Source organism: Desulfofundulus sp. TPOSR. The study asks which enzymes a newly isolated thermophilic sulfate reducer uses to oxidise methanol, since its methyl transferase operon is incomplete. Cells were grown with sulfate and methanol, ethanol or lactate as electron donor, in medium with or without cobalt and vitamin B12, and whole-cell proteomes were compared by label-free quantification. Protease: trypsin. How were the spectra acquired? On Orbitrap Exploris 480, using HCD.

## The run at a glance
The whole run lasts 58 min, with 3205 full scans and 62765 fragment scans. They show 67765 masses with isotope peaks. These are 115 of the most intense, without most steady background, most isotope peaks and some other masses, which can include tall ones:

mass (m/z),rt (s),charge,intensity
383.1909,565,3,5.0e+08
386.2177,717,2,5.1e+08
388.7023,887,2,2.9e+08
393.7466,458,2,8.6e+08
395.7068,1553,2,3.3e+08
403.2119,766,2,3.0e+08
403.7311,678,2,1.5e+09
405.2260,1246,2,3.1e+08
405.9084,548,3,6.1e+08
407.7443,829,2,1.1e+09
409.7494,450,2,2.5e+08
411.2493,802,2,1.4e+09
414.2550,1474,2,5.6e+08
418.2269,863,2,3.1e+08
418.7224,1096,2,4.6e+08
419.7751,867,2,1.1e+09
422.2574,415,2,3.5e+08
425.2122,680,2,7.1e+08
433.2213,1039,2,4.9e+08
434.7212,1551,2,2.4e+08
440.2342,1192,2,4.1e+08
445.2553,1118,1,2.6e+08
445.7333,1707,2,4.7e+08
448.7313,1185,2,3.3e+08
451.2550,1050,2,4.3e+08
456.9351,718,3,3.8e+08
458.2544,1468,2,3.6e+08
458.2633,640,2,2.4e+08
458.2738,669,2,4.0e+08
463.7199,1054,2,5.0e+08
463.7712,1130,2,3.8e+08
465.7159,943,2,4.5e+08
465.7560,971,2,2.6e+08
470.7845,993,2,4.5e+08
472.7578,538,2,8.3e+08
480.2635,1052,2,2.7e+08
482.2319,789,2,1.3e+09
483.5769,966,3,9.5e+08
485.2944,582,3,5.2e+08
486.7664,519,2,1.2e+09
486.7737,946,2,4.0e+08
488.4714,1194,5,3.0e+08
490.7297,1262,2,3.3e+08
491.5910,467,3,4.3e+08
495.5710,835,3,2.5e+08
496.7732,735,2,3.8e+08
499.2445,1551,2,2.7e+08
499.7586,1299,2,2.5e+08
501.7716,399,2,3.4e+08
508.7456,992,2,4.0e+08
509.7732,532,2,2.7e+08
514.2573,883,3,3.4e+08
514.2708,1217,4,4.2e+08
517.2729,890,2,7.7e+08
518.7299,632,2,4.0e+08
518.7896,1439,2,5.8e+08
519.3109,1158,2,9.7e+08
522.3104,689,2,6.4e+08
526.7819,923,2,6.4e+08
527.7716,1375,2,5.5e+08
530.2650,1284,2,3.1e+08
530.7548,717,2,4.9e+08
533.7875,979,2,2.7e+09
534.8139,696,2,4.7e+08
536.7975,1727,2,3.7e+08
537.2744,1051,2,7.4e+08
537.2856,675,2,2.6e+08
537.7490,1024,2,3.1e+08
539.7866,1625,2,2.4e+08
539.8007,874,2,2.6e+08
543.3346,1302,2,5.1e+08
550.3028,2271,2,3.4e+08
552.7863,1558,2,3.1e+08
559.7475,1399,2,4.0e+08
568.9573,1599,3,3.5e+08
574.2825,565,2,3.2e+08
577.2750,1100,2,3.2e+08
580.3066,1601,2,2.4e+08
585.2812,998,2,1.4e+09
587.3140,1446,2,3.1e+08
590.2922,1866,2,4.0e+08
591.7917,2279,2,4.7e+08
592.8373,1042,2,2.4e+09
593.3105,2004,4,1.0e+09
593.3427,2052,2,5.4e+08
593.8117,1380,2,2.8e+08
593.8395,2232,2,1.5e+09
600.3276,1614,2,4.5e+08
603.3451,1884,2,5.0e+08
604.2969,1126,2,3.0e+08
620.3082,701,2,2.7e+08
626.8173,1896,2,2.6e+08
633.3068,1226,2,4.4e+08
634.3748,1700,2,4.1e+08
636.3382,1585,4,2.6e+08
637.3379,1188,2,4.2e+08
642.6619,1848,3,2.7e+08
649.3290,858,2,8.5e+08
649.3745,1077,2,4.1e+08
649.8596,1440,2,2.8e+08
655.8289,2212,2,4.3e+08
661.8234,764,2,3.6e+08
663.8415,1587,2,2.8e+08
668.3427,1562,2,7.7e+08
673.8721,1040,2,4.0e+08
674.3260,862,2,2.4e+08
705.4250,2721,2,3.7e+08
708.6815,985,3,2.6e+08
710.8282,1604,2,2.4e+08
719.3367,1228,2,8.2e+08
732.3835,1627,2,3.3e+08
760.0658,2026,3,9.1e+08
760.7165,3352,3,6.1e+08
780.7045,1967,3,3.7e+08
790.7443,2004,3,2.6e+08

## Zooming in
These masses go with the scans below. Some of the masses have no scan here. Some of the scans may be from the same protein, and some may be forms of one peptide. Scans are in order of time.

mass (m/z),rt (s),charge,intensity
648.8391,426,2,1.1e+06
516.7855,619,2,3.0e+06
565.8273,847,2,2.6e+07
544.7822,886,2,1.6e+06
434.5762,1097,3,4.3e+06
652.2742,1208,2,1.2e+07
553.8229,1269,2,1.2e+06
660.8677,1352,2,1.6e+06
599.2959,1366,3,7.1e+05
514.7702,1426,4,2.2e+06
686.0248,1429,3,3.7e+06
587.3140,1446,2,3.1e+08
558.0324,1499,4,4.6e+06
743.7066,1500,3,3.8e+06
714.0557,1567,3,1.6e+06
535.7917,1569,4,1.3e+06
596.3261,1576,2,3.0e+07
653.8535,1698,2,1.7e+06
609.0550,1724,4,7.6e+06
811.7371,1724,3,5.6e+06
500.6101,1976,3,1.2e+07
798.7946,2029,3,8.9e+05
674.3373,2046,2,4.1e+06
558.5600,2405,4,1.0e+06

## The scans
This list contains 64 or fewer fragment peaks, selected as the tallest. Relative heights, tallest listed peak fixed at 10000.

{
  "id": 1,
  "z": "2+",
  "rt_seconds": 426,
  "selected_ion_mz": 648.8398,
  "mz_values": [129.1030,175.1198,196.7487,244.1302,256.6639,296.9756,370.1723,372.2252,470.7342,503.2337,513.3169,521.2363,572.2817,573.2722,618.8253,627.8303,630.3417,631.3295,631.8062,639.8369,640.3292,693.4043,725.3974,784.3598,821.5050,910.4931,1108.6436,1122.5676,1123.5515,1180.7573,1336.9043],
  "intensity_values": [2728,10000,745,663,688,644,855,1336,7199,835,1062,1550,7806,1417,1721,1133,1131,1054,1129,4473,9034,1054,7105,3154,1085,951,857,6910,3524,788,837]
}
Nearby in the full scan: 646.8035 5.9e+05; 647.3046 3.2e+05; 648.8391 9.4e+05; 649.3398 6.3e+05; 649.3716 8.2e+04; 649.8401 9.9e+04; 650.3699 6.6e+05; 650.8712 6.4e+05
Assigned peaks:
mz,ion
175.1198,y1
572.2817,y5
784.3598,y7
470.7342,y8++
513.3169,b4
725.3974,b6
1122.5676,b10
370.1723,y3-NH3
639.8369,precursor-H2O++
640.3292,precursor-NH3++
Likeliest peptide: KIDRPDANPDR
P(correct): 0.85
Could also be: none close
From: Translation initiation factor IF-2 (infB, A0A1M6B4N7, Desulfofundulus thermosubterraneus)

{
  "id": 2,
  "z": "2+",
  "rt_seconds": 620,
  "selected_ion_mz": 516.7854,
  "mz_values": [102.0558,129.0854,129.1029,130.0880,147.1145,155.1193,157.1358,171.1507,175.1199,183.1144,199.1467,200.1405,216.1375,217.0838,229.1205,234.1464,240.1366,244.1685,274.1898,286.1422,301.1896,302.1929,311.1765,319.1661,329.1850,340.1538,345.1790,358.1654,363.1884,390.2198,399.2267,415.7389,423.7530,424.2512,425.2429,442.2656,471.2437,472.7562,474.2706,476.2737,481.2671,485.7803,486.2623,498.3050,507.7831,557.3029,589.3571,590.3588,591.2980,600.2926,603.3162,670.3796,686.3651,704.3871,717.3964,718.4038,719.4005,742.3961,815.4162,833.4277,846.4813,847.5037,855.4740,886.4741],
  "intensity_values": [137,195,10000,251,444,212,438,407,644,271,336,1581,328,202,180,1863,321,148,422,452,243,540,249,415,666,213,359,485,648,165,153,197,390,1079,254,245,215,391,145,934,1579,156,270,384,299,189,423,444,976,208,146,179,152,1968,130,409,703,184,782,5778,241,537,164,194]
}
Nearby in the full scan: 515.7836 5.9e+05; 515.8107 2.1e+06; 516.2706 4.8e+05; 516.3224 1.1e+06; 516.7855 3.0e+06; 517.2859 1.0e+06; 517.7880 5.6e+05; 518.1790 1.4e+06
Assigned peaks:
mz,ion
147.1145,y1
234.1464,y2
363.1884,y3
476.2737,y4
591.2980,y5
704.3871,y6
833.4277,y7
481.2671,y8++
200.1405,b2
329.1850,b3
442.2656,b4
557.3029,b5
670.3796,b6
129.1029,y1-H2O
130.0880,y1-NH3
216.1375,y2-H2O
345.1790,y3-H2O
686.3651,y6-H2O
815.4162,y7-H2O
472.7562,y8-NH3++
183.1144,b2-NH3
311.1765,b3-H2O
424.2512,b4-H2O
425.2429,b4-NH3
301.1896,a3
507.7831,precursor-H2O++
217.0838,int(ES)
229.1205,int(LD)
340.1538,int(ELD-H2O)
358.1654,int(ELD)
486.2623,int(KELD)
102.0558,immonium E
Likeliest peptide: AKELDIESK
P(correct): 0.99
Could also be: none close
From: Translation initiation factor IF-2 (infB, A0A1M6B4N7, Desulfofundulus thermosubterraneus)

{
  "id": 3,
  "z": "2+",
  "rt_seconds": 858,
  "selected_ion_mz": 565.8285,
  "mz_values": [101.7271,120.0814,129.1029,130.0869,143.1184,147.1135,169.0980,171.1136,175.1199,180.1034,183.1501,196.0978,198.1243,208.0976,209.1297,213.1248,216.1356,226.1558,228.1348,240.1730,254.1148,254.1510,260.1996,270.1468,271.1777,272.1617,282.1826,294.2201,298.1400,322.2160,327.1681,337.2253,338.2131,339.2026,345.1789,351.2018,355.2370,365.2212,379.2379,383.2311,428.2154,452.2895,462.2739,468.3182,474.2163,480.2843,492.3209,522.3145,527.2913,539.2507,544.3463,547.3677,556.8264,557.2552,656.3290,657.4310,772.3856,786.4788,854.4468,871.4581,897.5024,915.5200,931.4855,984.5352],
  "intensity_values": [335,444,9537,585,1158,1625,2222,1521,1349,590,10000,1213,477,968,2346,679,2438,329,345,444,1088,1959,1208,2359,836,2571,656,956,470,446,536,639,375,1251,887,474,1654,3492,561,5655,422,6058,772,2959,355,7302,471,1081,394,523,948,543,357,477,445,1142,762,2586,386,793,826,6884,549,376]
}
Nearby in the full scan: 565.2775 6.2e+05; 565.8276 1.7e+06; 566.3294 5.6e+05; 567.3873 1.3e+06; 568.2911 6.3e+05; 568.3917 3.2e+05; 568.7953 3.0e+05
Assigned peaks:
mz,ion
147.1135,y1
260.1996,y2
544.3463,y5
657.4310,y6
786.4788,y7
915.5200,y8
522.3145,y9++
216.1356,b2
345.1789,b3
474.2163,b4
772.3856,b7
871.4581,b8
984.5352,b9
129.1029,y1-H2O
130.0869,y1-NH3
897.5024,y8-H2O
198.1243,b2-H2O
327.1681,b3-H2O
854.4468,b8-NH3
556.8264,precursor-H2O++
428.2154,int(EINA)
Likeliest peptide: SKEEINAVLK
P(correct): 0.99
Could also be: none close
From: a variant or close relative of Glyceraldehyde-3-phosphate dehydrogenase (SAMN02745219_00963, A0A1M6DLS5, Desulfofundulus thermosubterraneus)

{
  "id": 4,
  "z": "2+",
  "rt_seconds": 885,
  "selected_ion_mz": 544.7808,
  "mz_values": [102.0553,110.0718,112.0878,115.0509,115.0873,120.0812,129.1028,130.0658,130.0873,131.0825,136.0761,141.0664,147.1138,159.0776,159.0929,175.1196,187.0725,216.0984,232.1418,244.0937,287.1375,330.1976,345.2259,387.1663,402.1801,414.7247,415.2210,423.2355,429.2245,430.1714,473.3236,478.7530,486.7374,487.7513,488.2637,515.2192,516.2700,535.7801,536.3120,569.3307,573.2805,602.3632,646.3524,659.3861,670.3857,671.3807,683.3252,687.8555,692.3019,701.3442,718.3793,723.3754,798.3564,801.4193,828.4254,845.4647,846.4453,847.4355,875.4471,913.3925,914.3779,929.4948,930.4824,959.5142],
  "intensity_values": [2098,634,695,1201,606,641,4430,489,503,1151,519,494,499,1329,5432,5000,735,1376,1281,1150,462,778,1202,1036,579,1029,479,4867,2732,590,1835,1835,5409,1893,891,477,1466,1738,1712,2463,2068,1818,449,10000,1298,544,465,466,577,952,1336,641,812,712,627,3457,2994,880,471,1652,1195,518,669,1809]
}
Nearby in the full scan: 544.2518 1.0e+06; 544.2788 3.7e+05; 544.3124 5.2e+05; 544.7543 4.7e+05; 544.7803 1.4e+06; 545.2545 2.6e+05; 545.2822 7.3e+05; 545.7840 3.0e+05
Assigned peaks:
mz,ion
175.1196,y1
232.1418,y2
345.2259,y3
473.3236,y4
602.3632,y5
659.3861,y6
330.1976,y6++
845.4647,y7
423.2355,y7++
487.7513,y8++
516.2700,y9++
115.0509,b2
244.0937,b3
430.1714,b4
414.7247,y7-NH3++
478.7530,y8-H2O++
216.0984,a3
402.1801,a4
535.7801,precursor-H2O++
159.0776,int(GE-CO)
187.0725,int(GE)
102.0553,immonium E
112.0878,immonium R-NH3
159.0929,immonium W
Likeliest peptide: GGEWGEKLGR
P(correct): 0.99
Could also be: none close
From: Tetratricopeptide repeat-containing protein (SAMN02745219_01512, A0A1M6FQ53, Desulfofundulus thermosubterraneus)

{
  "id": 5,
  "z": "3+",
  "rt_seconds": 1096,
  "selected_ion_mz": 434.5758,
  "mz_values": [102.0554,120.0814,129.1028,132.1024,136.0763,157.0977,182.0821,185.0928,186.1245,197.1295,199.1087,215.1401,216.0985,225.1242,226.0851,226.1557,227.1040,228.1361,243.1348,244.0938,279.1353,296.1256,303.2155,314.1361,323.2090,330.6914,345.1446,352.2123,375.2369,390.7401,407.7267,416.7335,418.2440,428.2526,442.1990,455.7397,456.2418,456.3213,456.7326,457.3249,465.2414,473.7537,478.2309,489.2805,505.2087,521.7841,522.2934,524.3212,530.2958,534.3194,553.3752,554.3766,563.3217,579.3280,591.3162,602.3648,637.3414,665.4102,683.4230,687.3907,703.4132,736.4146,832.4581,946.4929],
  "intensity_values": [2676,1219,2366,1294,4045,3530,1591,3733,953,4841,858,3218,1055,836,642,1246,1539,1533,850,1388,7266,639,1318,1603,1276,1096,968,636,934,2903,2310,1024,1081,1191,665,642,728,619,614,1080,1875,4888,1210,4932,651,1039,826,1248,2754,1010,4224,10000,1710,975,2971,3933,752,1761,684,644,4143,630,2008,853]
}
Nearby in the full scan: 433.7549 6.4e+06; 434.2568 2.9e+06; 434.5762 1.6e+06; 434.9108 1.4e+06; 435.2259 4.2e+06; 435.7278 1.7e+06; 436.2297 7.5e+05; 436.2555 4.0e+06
Assigned peaks:
mz,ion
303.2155,y2
418.2440,y3
489.2805,y4
602.3648,y5
703.4132,y6
352.2123,y6++
832.4581,y7
416.7335,y7++
946.4929,y8
473.7537,y8++
530.2958,y9++
243.1348,b2
129.1028,y1-H2O
407.7267,y7-H2O++
465.2414,y8-NH3++
521.7841,y9-NH3++
225.1242,b2-H2O
102.0554,a1
215.1401,a2
345.1446,int(NET)
Likeliest peptide: ELLNETLADRK
P(correct): 0.99
Could also be: none close
From: Translation initiation factor IF-2 (infB, A0A1M6B4N7, Desulfofundulus thermosubterraneus)

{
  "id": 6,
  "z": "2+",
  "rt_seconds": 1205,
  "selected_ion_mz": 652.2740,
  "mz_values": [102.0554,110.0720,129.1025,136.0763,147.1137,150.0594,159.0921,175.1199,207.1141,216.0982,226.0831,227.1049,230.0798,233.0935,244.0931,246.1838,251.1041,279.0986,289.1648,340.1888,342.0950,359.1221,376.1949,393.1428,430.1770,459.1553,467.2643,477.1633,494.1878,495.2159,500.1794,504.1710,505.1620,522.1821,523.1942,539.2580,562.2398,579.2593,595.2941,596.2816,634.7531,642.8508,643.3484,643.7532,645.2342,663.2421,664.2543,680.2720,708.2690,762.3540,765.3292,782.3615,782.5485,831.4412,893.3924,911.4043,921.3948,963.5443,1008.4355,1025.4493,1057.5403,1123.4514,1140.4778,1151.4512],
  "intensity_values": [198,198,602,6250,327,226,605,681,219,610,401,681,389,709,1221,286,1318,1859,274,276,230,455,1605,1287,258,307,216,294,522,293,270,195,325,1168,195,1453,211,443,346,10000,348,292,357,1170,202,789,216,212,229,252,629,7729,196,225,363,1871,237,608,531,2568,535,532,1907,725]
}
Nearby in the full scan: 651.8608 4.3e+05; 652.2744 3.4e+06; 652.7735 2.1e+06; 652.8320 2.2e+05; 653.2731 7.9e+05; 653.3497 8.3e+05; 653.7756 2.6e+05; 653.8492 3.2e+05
Assigned peaks:
mz,ion
175.1199,y1
289.1648,y2
376.1949,y3
539.2580,y4
596.2816,y5
782.3615,y6
911.4043,y7
1025.4493,y8
1140.4778,y9
279.0986,b2
393.1428,b3
522.1821,b4
708.2690,b5
579.2593,y5-NH3
765.3292,y6-NH3
893.3924,y7-H2O
1123.4514,y9-NH3
504.1710,b4-H2O
505.1620,b4-NH3
251.1041,a2
494.1878,a4
680.2720,a5
216.0982,int(NE-CO)
226.0831,int(NE-H2O)
230.0798,int(DN)
244.0931,int(NE)
359.1221,int(DNE)
430.1770,int(NEW)
102.0554,immonium E
136.0763,immonium Y
159.0921,immonium W
Likeliest peptide: YDNEWGYSNR
P(correct): 0.99
Could also be: none close
From: Glyceraldehyde-3-phosphate dehydrogenase (SAMN02745219_00963, A0A1M6DLS5, Desulfofundulus thermosubterraneus)

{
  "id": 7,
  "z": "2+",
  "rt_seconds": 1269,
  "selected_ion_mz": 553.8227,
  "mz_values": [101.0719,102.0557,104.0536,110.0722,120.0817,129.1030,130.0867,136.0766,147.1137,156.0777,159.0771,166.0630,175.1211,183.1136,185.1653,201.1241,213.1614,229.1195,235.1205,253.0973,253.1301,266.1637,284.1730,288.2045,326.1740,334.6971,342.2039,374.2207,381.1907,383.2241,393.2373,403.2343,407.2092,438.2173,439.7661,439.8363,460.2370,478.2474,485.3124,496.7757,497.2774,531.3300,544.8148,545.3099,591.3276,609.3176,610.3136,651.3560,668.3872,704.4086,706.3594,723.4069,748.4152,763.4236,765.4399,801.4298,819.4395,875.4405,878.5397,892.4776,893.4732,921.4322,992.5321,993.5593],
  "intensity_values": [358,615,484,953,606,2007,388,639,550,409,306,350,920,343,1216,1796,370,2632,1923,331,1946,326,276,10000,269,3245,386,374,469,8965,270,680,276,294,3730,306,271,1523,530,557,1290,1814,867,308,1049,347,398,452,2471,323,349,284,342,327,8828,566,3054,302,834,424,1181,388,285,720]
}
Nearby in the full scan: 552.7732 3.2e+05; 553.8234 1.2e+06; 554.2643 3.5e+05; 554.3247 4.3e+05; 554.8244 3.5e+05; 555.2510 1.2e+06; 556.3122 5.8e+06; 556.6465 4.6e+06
Assigned peaks:
mz,ion
175.1211,y1
288.2045,y2
403.2343,y3
531.3300,y4
668.3872,y5
334.6971,y5++
765.4399,y6
383.2241,y6++
439.7661,y7++
993.5593,y8
497.2774,y8++
229.1195,b2
342.2039,b3
704.4086,b6
819.4395,b7
651.3560,y5-NH3
748.4152,y6-NH3
374.2207,y6-H2O++
801.4298,b7-H2O
201.1241,a2
544.8148,precursor-H2O++
545.3099,precursor-NH3++
235.1205,int(PH)
266.1637,int(HK)
326.1740,int(DLP)
381.1907,int(HKD)
591.3276,int(PHKDL)
110.0722,immonium H
Likeliest peptide: LDLPHKDLR
P(correct): 0.99
Could also be: none close
From: Glyceraldehyde-3-phosphate dehydrogenase (SAMN02745219_00963, A0A1M6DLS5, Desulfofundulus thermosubterraneus)

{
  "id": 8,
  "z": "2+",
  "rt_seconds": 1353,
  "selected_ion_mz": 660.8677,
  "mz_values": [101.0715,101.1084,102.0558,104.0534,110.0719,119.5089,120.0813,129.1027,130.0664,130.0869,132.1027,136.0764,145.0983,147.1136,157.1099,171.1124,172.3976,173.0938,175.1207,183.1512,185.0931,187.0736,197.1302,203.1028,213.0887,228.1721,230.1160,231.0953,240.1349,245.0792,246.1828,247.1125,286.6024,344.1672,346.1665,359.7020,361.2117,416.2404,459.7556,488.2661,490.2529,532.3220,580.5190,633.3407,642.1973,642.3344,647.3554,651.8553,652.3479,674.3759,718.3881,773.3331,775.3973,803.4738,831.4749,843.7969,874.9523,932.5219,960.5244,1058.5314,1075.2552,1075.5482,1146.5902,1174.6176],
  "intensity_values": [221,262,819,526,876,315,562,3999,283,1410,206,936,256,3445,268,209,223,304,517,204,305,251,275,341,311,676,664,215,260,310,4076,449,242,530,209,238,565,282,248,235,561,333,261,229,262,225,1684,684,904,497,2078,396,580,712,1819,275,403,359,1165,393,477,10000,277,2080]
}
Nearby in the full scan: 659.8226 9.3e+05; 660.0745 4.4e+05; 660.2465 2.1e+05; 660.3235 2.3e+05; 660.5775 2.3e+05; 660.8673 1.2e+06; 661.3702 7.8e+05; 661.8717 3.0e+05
Assigned peaks:
mz,ion
147.1136,y1
246.1828,y2
361.2117,y3
490.2529,y4
674.3759,y6
532.3220,b4
647.3554,b5
718.3881,b6
359.7020,b6++
831.4749,b7
416.2404,b7++
960.5244,b8
1075.5482,b9
1174.6176,b10
129.1027,y1-H2O
130.0869,y1-NH3
228.1721,y2-H2O
1058.5314,b9-NH3
932.5219,a8
651.8553,precursor-H2O++
652.3479,precursor-NH3++
187.0736,int(DA)
245.0792,int(ED)
101.1084,immonium K
102.0558,immonium E
136.0764,immonium Y
Likeliest peptide: RVIYDAIEDVK
P(correct): 0.99
Could also be: none close
From: Translation initiation factor IF-2 (infB, A0A1M6B4N7, Desulfofundulus thermosubterraneus)

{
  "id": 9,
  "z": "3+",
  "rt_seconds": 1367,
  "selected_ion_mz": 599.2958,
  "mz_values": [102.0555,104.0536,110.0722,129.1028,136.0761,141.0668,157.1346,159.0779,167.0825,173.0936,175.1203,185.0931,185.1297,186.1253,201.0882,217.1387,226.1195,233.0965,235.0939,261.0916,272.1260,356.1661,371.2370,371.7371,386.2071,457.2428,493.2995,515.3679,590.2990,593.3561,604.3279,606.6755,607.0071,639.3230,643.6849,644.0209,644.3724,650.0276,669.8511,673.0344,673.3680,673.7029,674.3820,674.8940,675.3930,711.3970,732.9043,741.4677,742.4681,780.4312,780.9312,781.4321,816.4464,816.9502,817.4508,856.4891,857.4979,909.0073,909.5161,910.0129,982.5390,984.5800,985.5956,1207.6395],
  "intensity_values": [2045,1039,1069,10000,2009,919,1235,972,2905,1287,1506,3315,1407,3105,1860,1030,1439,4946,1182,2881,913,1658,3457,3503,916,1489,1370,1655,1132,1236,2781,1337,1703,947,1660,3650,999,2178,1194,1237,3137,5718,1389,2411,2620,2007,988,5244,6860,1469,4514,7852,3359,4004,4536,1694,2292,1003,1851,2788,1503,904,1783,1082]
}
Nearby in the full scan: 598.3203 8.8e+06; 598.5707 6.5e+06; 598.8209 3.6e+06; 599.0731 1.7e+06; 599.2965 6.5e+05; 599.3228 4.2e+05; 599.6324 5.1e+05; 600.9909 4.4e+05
Assigned peaks:
mz,ion
982.5390,y9
1207.6395,y11
604.3279,y11++
669.8511,y12++
129.1028,y1-H2O
159.0779,a2
102.0555,immonium E
104.0536,immonium M
110.0722,immonium H
Likeliest peptide: ADDGVMPQTVEAINHAK
P(correct): 0.50
Could also be: none close
From: Translation initiation factor IF-2 (infB, A0A1M6B4N7, Desulfofundulus thermosubterraneus), if the peptide is right

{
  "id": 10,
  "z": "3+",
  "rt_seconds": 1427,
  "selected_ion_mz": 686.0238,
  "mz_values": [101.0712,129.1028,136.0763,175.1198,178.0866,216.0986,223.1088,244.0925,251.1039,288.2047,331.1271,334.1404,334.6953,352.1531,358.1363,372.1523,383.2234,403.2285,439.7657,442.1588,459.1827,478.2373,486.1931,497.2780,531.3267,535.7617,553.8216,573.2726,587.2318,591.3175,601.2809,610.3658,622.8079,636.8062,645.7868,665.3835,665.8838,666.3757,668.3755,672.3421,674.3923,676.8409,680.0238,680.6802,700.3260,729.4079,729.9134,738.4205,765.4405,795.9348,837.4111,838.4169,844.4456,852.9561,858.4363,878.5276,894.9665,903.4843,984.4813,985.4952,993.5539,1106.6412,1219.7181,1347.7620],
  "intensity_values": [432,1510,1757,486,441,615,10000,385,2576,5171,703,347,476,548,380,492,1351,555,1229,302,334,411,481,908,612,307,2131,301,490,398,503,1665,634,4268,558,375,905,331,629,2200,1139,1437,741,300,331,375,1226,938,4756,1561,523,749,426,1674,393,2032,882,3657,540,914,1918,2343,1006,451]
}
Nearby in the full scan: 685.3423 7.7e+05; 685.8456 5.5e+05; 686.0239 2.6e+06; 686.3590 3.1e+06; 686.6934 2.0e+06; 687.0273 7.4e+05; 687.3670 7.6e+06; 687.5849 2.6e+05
Against scan 7, this peptide measures about 949.42 Da heavier. Recurring here: scan 7's y4, y5, y5++, y6, y6++, y7++, y8 and y8++.
Assigned peaks:
mz,ion
175.1198,y1
288.2047,y2
403.2285,y3
531.3267,y4
668.3755,y5
334.6953,y5++
765.4405,y6
383.2234,y6++
878.5276,y7
439.7657,y7++
993.5539,y8
497.2780,y8++
1106.6412,y9
553.8216,y9++
1219.7181,y10
610.3658,y10++
1347.7620,y11
674.3923,y11++
738.4205,y12++
795.9348,y13++
852.9561,y14++
903.4843,y15++
251.1039,b2
352.1531,b3
665.3835,y11-H2O++
665.8838,y11-NH3++
729.4079,y12-H2O++
729.9134,y12-NH3++
844.4456,y14-NH3++
894.9665,y15-NH3++
334.1404,b3-H2O
223.1088,a2
680.0238,precursor-H2O+++
216.0986,int(TN)
244.0925,int(DQ)
331.1271,int(TND)
358.1363,int(NDQ)
372.1523,int(DQQ)
459.1827,int(TNDQ)
486.1931,int(NDQQ)
101.0712,immonium Q
136.0763,immonium Y
Likeliest peptide: SYTNDQQILDLPHKDLR
P(correct): 0.99
Could also be: none close
From: Glyceraldehyde-3-phosphate dehydrogenase (SAMN02745219_00963, A0A1M6DLS5, Desulfofundulus thermosubterraneus)

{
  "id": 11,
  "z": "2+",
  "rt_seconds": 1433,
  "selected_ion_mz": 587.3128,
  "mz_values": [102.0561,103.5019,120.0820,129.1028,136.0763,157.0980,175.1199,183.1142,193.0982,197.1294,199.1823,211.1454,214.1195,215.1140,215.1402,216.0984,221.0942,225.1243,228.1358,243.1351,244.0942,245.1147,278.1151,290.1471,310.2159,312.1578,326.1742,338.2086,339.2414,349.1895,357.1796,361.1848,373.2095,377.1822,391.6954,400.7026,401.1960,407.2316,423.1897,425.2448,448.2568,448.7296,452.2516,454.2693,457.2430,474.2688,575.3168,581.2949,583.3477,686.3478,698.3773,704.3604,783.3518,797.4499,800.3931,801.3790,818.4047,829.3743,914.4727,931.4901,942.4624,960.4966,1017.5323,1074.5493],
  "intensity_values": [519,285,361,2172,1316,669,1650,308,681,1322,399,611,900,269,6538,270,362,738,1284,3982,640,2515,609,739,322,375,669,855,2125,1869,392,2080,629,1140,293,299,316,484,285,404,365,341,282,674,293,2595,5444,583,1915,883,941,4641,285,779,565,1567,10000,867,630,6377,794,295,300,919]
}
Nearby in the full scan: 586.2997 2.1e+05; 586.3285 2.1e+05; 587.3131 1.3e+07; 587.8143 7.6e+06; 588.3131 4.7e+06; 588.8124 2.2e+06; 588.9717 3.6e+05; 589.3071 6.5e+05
Compared with scan 5, the neutral mass is about 128.09 Da lighter. Shared peaks include that scan's b2. Moved by the same mass: scan 5's y2 to 175.1199 (y1 here), y3 to 290.1471 (y2 here), y4 to 361.1848 (y3 here), y5 to 474.2688 (y4 here), y6 to 575.3168 (y5 here).
Assigned peaks:
mz,ion
175.1199,y1
290.1471,y2
361.1848,y3
474.2688,y4
575.3168,y5
704.3604,y6
818.4047,y7
931.4901,y8
243.1351,b2
457.2430,y4-NH3
686.3478,y6-H2O
800.3931,y7-H2O
801.3790,y7-NH3
400.7026,y7-H2O++
401.1960,y7-NH3++
225.1243,b2-H2O
338.2086,b3-H2O
452.2516,b4-H2O
581.2949,b5-H2O
102.0561,a1
215.1402,a2
216.0984,int(NE-CO)
228.1358,int(LN)
244.0942,int(NE)
357.1796,int(LNE)
Likeliest peptide: ELLNETLADR
P(correct): 0.99
Could also be: none close
From: Translation initiation factor IF-2 (infB, A0A1M6B4N7, Desulfofundulus thermosubterraneus)

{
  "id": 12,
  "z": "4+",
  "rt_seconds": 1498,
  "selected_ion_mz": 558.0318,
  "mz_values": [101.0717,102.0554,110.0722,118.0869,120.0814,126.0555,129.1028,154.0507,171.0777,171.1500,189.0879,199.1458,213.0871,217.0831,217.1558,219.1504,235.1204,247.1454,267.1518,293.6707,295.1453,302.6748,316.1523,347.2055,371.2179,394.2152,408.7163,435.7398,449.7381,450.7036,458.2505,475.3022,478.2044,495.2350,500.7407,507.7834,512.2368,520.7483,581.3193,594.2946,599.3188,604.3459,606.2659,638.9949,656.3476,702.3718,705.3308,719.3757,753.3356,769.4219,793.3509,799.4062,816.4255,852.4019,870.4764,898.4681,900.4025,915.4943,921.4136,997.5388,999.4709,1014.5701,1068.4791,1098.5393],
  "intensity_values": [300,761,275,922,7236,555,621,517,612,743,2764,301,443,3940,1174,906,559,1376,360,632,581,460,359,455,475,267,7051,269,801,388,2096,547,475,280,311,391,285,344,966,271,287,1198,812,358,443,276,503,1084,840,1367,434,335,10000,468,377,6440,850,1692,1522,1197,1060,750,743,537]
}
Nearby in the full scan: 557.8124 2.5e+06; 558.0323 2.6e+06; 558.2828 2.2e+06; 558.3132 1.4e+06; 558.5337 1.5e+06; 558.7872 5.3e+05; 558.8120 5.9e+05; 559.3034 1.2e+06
Assigned peaks:
mz,ion
347.2055,y3
475.3022,y4
604.3459,y5
302.6748,y5++
719.3757,y6
816.4255,y7
408.7163,y7++
915.4943,y8
458.2505,y8++
1014.5701,y9
507.7834,y9++
581.3193,y10++
217.0831,b2
316.1523,b3
793.3509,b8
921.4136,b9
1068.4791,b10
293.6707,y5-H2O++
799.4062,y7-NH3
898.4681,y8-NH3
449.7381,y8-NH3++
997.5388,y9-NH3
189.0879,a2
171.1500,int(VV-CO)
199.1458,int(VV)
213.0871,int(PD)
219.1504,int(FV-CO)
235.1204,int(PH)
247.1454,int(FV)
267.1518,int(FF-CO)
295.1453,int(FF)
394.2152,int(FFV)
478.2044,int(PHAGD)
606.2659,int(PHAGDQ)
101.0717,immonium Q
102.0554,immonium E
110.0722,immonium H
120.0814,immonium F
Likeliest peptide: SEVPHAGDQFFVVPDEKTAR
P(correct): 0.99
Could also be: none close
From: Translation initiation factor IF-2 (infB, A0A1M6B4N7, Desulfofundulus thermosubterraneus)

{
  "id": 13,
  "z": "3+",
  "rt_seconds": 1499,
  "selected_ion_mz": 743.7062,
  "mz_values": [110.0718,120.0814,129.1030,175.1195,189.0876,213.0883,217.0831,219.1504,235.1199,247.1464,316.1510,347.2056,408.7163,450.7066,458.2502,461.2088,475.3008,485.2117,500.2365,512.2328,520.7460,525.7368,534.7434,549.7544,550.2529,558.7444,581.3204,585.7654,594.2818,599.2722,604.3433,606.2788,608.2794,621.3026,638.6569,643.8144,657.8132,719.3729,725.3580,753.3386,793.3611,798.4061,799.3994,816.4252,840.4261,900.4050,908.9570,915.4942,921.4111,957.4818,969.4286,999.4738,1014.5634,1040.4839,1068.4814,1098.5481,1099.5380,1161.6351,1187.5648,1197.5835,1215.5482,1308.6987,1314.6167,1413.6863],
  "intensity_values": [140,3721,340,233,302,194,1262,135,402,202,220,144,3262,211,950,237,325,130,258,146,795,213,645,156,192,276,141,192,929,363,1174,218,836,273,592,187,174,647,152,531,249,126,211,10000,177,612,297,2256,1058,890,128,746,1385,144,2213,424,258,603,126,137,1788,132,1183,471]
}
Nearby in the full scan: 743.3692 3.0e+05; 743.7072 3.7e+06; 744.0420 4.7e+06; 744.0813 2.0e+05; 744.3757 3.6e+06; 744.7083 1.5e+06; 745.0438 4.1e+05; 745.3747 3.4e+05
Same neutral mass as scan 12, in a different charge state and at about the same time. Recurring here: that scan's y5, y6, y7, y7++, y8, y8++, y9 and y10++.
Assigned peaks:
mz,ion
175.1195,y1
347.2056,y3
475.3008,y4
604.3433,y5
719.3729,y6
816.4252,y7
408.7163,y7++
915.4942,y8
458.2502,y8++
1014.5634,y9
1161.6351,y10
581.3204,y10++
1308.6987,y11
840.4261,y15++
908.9570,y16++
957.4818,y17++
638.6569,y17+++
217.0831,b2
316.1510,b3
621.3026,b6
921.4111,b9
461.2088,b9++
1068.4814,b10
534.7434,b10++
1215.5482,b11
608.2794,b11++
1314.6167,b12
657.8132,b12++
1413.6863,b13
799.3994,y7-NH3
525.7368,b10-H2O++
599.2722,b11-H2O++
189.0876,a2
1040.4839,a10
213.0883,int(PD)
219.1504,int(FV-CO)
235.1199,int(PH)
247.1464,int(FV)
110.0718,immonium H
120.0814,immonium F
Likeliest peptide: SEVPHAGDQFFVVPDEKTAR
P(correct): 0.99
Could also be: none close
From: Translation initiation factor IF-2 (infB, A0A1M6B4N7, Desulfofundulus thermosubterraneus)

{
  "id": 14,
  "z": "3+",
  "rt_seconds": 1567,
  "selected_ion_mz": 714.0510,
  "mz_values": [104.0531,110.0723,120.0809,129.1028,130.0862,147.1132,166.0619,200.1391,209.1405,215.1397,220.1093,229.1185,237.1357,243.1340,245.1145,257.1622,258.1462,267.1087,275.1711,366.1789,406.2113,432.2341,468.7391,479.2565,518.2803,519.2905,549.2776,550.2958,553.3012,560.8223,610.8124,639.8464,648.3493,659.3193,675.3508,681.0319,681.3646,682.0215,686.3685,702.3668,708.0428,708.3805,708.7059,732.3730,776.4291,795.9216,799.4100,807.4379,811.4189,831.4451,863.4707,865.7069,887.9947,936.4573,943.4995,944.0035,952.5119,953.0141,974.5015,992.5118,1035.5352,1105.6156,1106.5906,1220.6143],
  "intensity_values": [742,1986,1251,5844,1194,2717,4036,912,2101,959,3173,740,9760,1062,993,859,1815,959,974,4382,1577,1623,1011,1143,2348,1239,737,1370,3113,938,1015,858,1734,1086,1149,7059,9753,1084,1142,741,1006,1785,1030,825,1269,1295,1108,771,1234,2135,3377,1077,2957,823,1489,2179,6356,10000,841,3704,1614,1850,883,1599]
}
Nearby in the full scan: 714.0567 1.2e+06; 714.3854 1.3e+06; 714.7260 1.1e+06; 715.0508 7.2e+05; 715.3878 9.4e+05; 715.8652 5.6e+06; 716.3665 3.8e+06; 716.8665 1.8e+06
Assigned peaks:
mz,ion
147.1132,y1
275.1711,y2
406.2113,y3
519.2905,y4
648.3493,y5
776.4291,y6
863.4707,y7
432.2341,y7++
992.5118,y8
553.3012,y9++
1220.6143,y10
610.8124,y10++
795.9216,y13++
831.4451,y14++
887.9947,y15++
952.5119,y16++
237.1357,b2
366.1789,b3
479.2565,b4
550.2958,b5
807.4379,b7
1035.5352,b9
518.2803,b9++
811.4189,b14++
129.1028,y1-H2O
130.0862,y1-NH3
257.1622,y2-H2O
258.1462,y2-NH3
974.5015,y8-H2O
943.4995,y16-H2O++
944.0035,y16-NH3++
209.1405,a2
708.0428,precursor-H2O+++
708.3805,precursor-NH3+++
200.1391,int(AK)
215.1397,int(EL-CO)
229.1185,int(LD)
243.1340,int(EL)
267.1087,int(HE)
104.0531,immonium M
110.0723,immonium H
953.0141,y16++ 13C
Likeliest peptide: VHELAKELDIESKELMQK
P(correct): 0.99
Could also be: none close
From: Translation initiation factor IF-2 (infB, A0A1M6B4N7, Desulfofundulus thermosubterraneus)

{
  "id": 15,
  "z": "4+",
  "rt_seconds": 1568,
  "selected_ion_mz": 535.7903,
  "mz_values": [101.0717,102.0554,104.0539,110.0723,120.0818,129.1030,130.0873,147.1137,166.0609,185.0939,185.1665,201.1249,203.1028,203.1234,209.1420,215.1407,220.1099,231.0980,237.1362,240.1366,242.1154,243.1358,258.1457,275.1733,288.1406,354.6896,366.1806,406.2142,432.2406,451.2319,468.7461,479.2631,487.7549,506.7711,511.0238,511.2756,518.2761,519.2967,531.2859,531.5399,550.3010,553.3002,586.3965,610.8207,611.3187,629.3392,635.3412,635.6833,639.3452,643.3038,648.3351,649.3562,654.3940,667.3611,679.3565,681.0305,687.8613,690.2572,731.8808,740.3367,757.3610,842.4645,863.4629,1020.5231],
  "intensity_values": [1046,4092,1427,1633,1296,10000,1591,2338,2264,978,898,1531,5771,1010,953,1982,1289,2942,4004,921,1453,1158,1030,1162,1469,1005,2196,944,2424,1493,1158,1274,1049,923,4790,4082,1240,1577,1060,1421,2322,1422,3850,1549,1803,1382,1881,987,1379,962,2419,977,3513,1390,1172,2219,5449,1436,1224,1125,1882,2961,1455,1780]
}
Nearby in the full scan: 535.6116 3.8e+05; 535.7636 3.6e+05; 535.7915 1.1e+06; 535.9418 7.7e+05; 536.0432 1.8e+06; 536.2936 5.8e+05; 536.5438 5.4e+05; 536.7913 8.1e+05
The same neutral mass as scan 14, in a different charge state and at about the same time. Recurring here: that scan's y2, y3, y4, y5, y7, y7++, y9++ and y10++.
Assigned peaks:
mz,ion
147.1137,y1
275.1733,y2
406.2142,y3
519.2967,y4
648.3351,y5
863.4629,y7
432.2406,y7++
553.3002,y9++
610.8207,y10++
667.3611,y11++
731.8808,y12++
635.3412,y16+++
681.0305,y17+++
511.0238,y17++++
237.1362,b2
366.1806,b3
479.2631,b4
240.1366,b4++
550.3010,b5
518.2761,b9++
639.3452,b11++
129.1030,y1-H2O
130.0873,y1-NH3
258.1457,y2-NH3
487.7549,y8-H2O++
209.1420,a2
531.2859,precursor-H2O++++
531.5399,precursor-NH3++++
451.2319,int(HELA)
101.0717,immonium Q
102.0554,immonium E
104.0539,immonium M
110.0723,immonium H
511.2756,y17++++ 13C
611.3187,y10++ 13C
Likeliest peptide: VHELAKELDIESKELMQK
P(correct): 0.99
Could also be: none close
From: Translation initiation factor IF-2 (infB, A0A1M6B4N7, Desulfofundulus thermosubterraneus)

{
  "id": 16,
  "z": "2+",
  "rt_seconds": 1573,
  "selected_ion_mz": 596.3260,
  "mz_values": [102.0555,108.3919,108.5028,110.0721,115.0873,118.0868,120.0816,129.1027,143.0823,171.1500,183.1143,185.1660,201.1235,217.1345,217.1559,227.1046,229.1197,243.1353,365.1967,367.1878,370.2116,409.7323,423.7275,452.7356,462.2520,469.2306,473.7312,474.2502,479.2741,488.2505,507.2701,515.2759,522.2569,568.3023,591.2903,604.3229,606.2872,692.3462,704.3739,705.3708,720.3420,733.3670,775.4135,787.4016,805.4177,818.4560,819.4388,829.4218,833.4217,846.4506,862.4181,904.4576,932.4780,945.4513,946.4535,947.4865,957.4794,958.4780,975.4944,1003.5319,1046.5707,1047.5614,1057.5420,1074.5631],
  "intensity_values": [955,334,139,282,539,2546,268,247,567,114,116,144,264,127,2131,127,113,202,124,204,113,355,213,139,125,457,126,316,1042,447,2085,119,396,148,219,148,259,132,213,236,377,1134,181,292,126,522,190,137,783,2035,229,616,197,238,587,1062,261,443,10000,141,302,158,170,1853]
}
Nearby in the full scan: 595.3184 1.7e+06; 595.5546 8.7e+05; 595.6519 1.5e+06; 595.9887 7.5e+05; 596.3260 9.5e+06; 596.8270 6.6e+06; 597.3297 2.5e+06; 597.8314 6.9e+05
Assigned peaks:
mz,ion
118.0868,y1
217.1559,y2
143.0823,b2
370.2116,b4
507.2701,b5
604.3229,b6
733.3670,b7
367.1878,b7++
846.4506,b8
423.7275,b8++
975.4944,b9
488.2505,b9++
1074.5631,b10
829.4218,b8-NH3
957.4794,b9-H2O
1057.5420,b10-NH3
115.0873,a2
479.2741,a5
705.3708,a7
818.4560,a8
1046.5707,a10
201.1235,int(EV-CO)
227.1046,int(PE)
229.1197,int(EV)
243.1353,int(EL)
365.1967,int(LNH)
462.2520,int(LNHP)
469.2306,int(PELE)
568.3023,int(PELEV)
102.0555,immonium E
110.0721,immonium H
Likeliest peptide: AALNHPELEVV
P(correct): 0.99
Could also be: none close
From: Glyceraldehyde-3-phosphate dehydrogenase (SAMN02745219_00963, A0A1M6DLS5, Desulfofundulus thermosubterraneus)

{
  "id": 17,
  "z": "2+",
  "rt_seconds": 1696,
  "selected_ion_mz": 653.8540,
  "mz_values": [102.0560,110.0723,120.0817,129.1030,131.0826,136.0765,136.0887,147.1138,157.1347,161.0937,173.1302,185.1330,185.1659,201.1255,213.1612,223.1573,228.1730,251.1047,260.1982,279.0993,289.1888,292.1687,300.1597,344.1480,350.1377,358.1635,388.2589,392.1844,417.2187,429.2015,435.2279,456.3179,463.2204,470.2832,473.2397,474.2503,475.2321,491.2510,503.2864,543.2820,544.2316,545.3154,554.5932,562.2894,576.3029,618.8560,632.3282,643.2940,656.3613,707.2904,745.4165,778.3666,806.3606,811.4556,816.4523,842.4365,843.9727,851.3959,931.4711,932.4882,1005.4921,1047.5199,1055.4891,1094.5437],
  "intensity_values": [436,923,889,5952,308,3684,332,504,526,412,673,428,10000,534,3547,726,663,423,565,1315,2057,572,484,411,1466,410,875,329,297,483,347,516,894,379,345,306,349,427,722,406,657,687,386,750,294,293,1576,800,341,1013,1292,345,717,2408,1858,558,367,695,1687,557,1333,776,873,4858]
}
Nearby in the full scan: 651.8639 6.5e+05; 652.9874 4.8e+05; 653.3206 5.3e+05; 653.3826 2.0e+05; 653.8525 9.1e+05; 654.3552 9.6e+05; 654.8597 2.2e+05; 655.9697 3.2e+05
Assigned peaks:
mz,ion
161.0937,y2
289.1888,y3
388.2589,y4
503.2864,y5
632.3282,y6
745.4165,y7
816.4523,y8
931.4711,y9
1094.5437,y10
213.1612,b2
491.2510,b4
562.2894,b5
473.2397,b4-H2O
185.1659,a2
228.1730,int(VK)
251.1047,int(YD-CO)
279.0993,int(YD)
300.1597,int(DAI)
344.1480,int(EDV)
350.1377,int(YDA)
358.1635,int(IED)
392.1844,int(IYD)
429.2015,int(DAIE)
463.2204,int(IYDA)
102.0560,immonium E
136.0765,immonium Y
Likeliest peptide: VIYDAIEDVKAA
P(correct): 0.99
Could also be: none close
From: Translation initiation factor IF-2 (infB, A0A1M6B4N7, Desulfofundulus thermosubterraneus)

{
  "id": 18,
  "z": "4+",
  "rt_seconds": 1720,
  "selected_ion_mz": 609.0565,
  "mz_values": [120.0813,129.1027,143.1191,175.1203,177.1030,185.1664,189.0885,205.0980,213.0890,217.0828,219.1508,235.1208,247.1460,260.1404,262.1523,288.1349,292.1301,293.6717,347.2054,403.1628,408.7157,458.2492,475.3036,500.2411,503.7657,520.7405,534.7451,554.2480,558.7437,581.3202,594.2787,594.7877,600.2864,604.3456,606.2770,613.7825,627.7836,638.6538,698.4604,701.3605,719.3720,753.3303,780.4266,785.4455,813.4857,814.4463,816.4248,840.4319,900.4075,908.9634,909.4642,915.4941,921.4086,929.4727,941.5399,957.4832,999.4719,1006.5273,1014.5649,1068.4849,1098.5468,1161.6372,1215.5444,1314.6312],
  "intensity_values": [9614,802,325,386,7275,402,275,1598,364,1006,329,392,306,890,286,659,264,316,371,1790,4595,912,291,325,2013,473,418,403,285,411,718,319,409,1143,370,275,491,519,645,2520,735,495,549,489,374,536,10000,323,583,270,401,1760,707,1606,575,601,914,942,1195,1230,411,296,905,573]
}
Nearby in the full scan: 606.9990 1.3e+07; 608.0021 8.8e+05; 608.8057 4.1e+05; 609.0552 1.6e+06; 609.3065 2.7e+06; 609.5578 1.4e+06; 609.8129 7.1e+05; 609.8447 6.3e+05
Compared with scan 12, this peptide measures about 204.10 Da heavier. Shared peaks include scan 12's y5, y6, y7, y7++, y8, y8++, y9 and y10++.
Assigned peaks:
mz,ion
175.1203,y1
347.2054,y3
475.3036,y4
604.3456,y5
719.3720,y6
816.4248,y7
408.7157,y7++
915.4941,y8
458.2492,y8++
1014.5649,y9
1161.6372,y10
581.3202,y10++
840.4319,y15++
908.9634,y16++
957.4832,y17++
638.6538,y17+++
205.0980,b2
292.1301,b3
293.6717,y5-H2O++
701.3605,y6-H2O
403.1628,b4-H2O
554.2480,b11-H2O++
627.7836,b12-H2O++
177.1030,a2
189.0885,int(SE-CO)
213.0890,int(PD)
217.0828,int(SE)
219.1508,int(FV-CO)
235.1208,int(PH)
247.1460,int(FV)
120.0813,immonium F
909.4642,y16++ 13C
Likeliest peptide: GFSEVPHAGDQFFVVPDEKTAR
P(correct): 0.99
Could also be: none close
From: Translation initiation factor IF-2 (infB, A0A1M6B4N7, Desulfofundulus thermosubterraneus)

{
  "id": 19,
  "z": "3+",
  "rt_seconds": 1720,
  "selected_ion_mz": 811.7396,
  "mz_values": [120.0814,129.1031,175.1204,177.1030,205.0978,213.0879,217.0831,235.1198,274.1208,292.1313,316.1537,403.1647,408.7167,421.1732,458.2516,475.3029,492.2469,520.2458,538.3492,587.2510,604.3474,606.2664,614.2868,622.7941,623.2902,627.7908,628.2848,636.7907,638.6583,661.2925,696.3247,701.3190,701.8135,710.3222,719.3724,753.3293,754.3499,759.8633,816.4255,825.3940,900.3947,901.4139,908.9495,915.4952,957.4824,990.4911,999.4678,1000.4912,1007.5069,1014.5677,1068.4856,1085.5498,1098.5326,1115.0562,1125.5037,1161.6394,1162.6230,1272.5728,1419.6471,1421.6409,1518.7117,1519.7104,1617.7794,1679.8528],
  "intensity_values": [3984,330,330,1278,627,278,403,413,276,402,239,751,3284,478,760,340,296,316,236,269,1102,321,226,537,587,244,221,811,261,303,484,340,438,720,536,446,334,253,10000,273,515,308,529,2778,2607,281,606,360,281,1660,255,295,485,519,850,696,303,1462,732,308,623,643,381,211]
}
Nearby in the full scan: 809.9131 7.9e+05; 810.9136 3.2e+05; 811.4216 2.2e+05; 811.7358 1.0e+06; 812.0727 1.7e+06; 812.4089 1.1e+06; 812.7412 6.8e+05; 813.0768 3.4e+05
The same neutral mass as scan 18, in a different charge state and at about the same time. Recurring here: that scan's y7, y7++, y8, y8++, y9, y10, y16++ and y17++.
Assigned peaks:
mz,ion
175.1204,y1
475.3029,y4
604.3474,y5
719.3724,y6
816.4255,y7
408.7167,y7++
915.4952,y8
458.2516,y8++
1014.5677,y9
1161.6394,y10
1679.8528,y15
908.9495,y16++
957.4824,y17++
1115.0562,y20++
205.0978,b2
292.1313,b3
421.1732,b4
520.2458,b5
754.3499,b7
825.3940,b8
1125.5037,b11
1272.5728,b12
636.7907,b12++
1419.6471,b13
710.3222,b13++
1518.7117,b14
759.8633,b14++
1617.7794,b15
274.1208,b3-H2O
403.1647,b4-H2O
627.7908,b12-H2O++
701.3190,b13-H2O++
701.8135,b13-NH3++
177.1030,a2
492.2469,a5
213.0879,int(PD)
217.0831,int(SE)
235.1198,int(PH)
316.1537,int(SEV)
606.2664,int(PHAGDQ)
120.0814,immonium F
1519.7104,b14 13C
Likeliest peptide: GFSEVPHAGDQFFVVPDEKTAR
P(correct): 0.99
Could also be: none close
From: Translation initiation factor IF-2 (infB, A0A1M6B4N7, Desulfofundulus thermosubterraneus)

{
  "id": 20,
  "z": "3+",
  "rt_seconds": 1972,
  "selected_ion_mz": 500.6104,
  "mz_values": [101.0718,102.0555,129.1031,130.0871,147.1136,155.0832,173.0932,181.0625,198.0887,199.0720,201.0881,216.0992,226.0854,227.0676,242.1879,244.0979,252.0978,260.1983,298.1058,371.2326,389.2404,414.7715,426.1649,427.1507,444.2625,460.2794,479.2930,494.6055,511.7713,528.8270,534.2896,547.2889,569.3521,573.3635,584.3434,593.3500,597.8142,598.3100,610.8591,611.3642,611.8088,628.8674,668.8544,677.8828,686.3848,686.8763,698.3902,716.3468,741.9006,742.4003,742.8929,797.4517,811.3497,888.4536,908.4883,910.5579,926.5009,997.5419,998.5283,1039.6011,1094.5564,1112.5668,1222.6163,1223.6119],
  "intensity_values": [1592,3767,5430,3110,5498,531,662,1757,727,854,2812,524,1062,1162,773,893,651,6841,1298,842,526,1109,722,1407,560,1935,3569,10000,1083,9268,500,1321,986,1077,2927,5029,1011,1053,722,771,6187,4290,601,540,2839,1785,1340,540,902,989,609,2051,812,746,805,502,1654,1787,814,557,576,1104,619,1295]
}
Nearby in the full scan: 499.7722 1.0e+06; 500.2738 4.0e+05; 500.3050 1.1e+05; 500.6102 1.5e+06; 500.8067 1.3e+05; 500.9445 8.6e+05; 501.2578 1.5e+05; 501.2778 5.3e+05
Assigned peaks:
mz,ion
147.1136,y1
260.1983,y2
389.2404,y3
460.2794,y4
573.3635,y5
414.7715,y7++
479.2930,y8++
528.8270,y9++
593.3500,y10++
628.8674,y11++
686.3848,y12++
129.1031,y1-H2O
130.0871,y1-NH3
242.1879,y2-H2O
371.2326,y3-H2O
584.3434,y10-H2O++
226.0854,b2-H2O
227.0676,b2-NH3
298.1058,b3-NH3
426.1649,b4-H2O
427.1507,b4-NH3
511.7713,b9-H2O++
1094.5564,b10-NH3
547.2889,b10-H2O++
1222.6163,b11-H2O
611.8088,b11-H2O++
101.0718,a1
216.0992,a2
494.6055,precursor-H2O+++
173.0932,int(AE-CO)
201.0881,int(AE)
102.0555,immonium E
Likeliest peptide: QDAEVERVLAELK
P(correct): 0.99
Could also be: none close
From: Translation initiation factor IF-2 (infB, A0A1M6B4N7, Desulfofundulus thermosubterraneus)

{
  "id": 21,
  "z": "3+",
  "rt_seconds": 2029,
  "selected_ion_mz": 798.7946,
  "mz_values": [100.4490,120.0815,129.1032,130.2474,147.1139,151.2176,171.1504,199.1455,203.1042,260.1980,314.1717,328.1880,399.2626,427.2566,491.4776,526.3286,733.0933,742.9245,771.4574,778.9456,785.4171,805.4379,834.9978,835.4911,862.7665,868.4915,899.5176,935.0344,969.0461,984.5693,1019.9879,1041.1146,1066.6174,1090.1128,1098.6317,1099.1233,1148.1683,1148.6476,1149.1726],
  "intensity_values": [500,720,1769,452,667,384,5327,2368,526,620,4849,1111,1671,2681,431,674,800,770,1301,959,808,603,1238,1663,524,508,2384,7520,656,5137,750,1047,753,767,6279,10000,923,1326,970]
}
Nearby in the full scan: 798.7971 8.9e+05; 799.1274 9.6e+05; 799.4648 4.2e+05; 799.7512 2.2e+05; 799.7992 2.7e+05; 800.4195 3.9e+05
Assigned peaks:
mz,ion
147.1139,y1
260.1980,y2
742.9245,y13++
834.9978,y15++
899.5176,y16++
935.0344,y17++
984.5693,y18++
1041.1146,y19++
1098.6317,y20++
1148.1683,y21++
199.1455,b2
314.1717,b3
427.2566,b4
526.3286,b5
1066.6174,b10
129.1032,y1-H2O
1090.1128,y20-NH3++
171.1504,a2
399.2626,a4
328.1880,int(VDL)
Likeliest peptide: VVDLVAELARPTSKEEINAVLK
P(correct): 0.99
Could also be: none close
From: a variant or close relative of Glyceraldehyde-3-phosphate dehydrogenase (SAMN02745219_00963, A0A1M6DLS5, Desulfofundulus thermosubterraneus)

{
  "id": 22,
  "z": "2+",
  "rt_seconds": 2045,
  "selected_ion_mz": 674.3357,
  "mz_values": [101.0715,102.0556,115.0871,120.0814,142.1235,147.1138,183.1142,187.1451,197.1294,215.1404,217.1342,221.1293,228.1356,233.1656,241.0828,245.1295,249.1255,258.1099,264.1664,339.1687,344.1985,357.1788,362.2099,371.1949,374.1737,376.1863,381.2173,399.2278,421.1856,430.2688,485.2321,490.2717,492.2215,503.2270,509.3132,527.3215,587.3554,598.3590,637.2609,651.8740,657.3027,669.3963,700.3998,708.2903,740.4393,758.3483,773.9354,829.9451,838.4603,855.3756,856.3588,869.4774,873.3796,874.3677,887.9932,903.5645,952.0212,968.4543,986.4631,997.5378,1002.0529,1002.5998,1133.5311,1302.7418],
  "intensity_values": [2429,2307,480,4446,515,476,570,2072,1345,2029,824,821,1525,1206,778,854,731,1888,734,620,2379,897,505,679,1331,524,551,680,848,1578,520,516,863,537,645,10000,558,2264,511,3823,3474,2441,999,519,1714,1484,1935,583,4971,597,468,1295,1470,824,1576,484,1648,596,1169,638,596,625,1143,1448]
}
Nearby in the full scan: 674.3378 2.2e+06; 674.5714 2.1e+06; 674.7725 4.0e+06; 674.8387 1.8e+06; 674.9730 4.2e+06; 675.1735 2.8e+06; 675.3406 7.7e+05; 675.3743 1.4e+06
Assigned peaks:
mz,ion
503.2270,y4
657.3027,y6
758.3483,y7
873.3796,y8
986.4631,y9
1133.5311,y10
215.1404,b2
362.2099,b3
855.3756,y8-H2O
968.4543,y9-H2O
197.1294,b2-H2O
344.1985,b3-H2O
187.1451,a2
376.1863,int(FLD)
421.1856,int(PGHE)
492.2215,int(PGHEA)
102.0556,immonium E
120.0814,immonium F
Likeliest peptide: ITFLDTPGHEAF
P(correct): 0.99
Could also be: none close
From: Translation initiation factor IF-2 (infB, A0A1M6B4N7, Desulfofundulus thermosubterraneus)

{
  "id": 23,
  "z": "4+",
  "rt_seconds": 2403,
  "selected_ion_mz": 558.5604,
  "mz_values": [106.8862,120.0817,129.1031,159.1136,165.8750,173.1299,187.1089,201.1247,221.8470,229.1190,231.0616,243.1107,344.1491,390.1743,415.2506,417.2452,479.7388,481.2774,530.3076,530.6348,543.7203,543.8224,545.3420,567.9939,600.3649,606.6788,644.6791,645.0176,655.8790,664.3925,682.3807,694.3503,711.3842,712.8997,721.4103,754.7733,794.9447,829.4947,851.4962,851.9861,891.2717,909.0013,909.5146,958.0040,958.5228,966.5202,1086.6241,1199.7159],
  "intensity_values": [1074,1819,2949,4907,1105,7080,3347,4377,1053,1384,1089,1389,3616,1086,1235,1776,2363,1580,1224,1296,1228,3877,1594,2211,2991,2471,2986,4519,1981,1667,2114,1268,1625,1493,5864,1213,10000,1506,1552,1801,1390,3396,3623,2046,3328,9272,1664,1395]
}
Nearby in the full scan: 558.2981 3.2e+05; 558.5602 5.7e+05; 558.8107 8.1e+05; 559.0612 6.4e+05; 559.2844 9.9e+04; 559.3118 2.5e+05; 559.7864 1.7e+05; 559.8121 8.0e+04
Assigned peaks:
mz,ion
417.2452,y3
545.3420,y4
829.4947,y7
415.2506,y7++
958.5228,y8
1086.6241,y9
543.8224,y9++
1199.7159,y10
600.3649,y10++
664.3925,y11++
721.4103,y12++
481.2774,y12+++
794.9447,y13++
530.3076,y13+++
851.4962,y14++
567.9939,y14+++
909.0013,y15++
966.5202,y16++
644.6791,y16+++
682.3807,y17+++
711.3842,y18+++
187.1089,b2
655.8790,y11-NH3++
712.8997,y12-NH3++
958.0040,y16-NH3++
159.1136,a2
173.1299,int(SL-CO)
201.1247,int(SL)
229.1190,int(LD)
231.0616,int(DD)
243.1107,int(NQ)
344.1491,int(LDD)
120.0817,immonium F
645.0176,y16+++ 13C
Likeliest peptide: VSLDDLFNQIKEGQVKELR
P(correct): 0.99
Could also be: none close
From: Translation initiation factor IF-2 (infB, A0A1M6B4N7, Desulfofundulus thermosubterraneus)

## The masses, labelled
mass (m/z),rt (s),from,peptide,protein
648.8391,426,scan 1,KIDRPDANPDR,infB
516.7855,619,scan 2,AKELDIESK,infB
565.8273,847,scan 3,SKEEINAVLK,a variant or close relative of Glyceraldehyde-3-phosphate dehydrogenase (A0A1M6DLS5)
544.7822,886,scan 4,GGEWGEKLGR,Tetratricopeptide repeat-containing protein (A0A1M6FQ53)
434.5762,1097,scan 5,ELLNETLADRK,infB
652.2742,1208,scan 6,YDNEWGYSNR,Glyceraldehyde-3-phosphate dehydrogenase (A0A1M6DLS5)
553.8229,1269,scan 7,LDLPHKDLR,Glyceraldehyde-3-phosphate dehydrogenase (A0A1M6DLS5)
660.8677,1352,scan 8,RVIYDAIEDVK,infB
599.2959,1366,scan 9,ADDGVMPQTVEAINHAK (uncertain),"infB, if the peptide is right"
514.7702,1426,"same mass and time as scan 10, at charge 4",SYTNDQQILDLPHKDLR,Glyceraldehyde-3-phosphate dehydrogenase (A0A1M6DLS5)
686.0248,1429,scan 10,SYTNDQQILDLPHKDLR,Glyceraldehyde-3-phosphate dehydrogenase (A0A1M6DLS5)
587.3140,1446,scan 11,ELLNETLADR,infB
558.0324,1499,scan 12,SEVPHAGDQFFVVPDEKTAR,infB
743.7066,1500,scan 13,SEVPHAGDQFFVVPDEKTAR,infB
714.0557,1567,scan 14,VHELAKELDIESKELMQK,infB
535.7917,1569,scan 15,VHELAKELDIESKELMQK,infB
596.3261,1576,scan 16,AALNHPELEVV,Glyceraldehyde-3-phosphate dehydrogenase (A0A1M6DLS5)
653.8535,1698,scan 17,VIYDAIEDVKAA,infB
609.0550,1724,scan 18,GFSEVPHAGDQFFVVPDEKTAR,infB
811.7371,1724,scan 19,GFSEVPHAGDQFFVVPDEKTAR,infB
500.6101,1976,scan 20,QDAEVERVLAELK,infB
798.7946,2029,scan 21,VVDLVAELARPTSKEEINAVLK,a variant or close relative of Glyceraldehyde-3-phosphate dehydrogenase (A0A1M6DLS5)
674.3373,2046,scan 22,ITFLDTPGHEAF,infB
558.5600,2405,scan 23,VSLDDLFNQIKEGQVKELR,infB

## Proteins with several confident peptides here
- Scans 1, 2, 5, 8, 11, 12, 13, 14, 15, 17, 18, 19, 20, 22 and 23: 12 peptides of Translation initiation factor IF-2 (infB, A0A1M6B4N7, Desulfofundulus thermosubterraneus). These scans cover residues 6-23, 39-51, 232-242, 400-411, 459-469, 590-611, 633-651 and 730-742 of its 851 residues. Scan 9 may belong here too.
- Scans 3, 6, 7, 10, 16 and 21: 6 peptides of Glyceraldehyde-3-phosphate dehydrogenase (SAMN02745219_00963, A0A1M6DLS5, Desulfofundulus thermosubterraneus) or of its close relatives.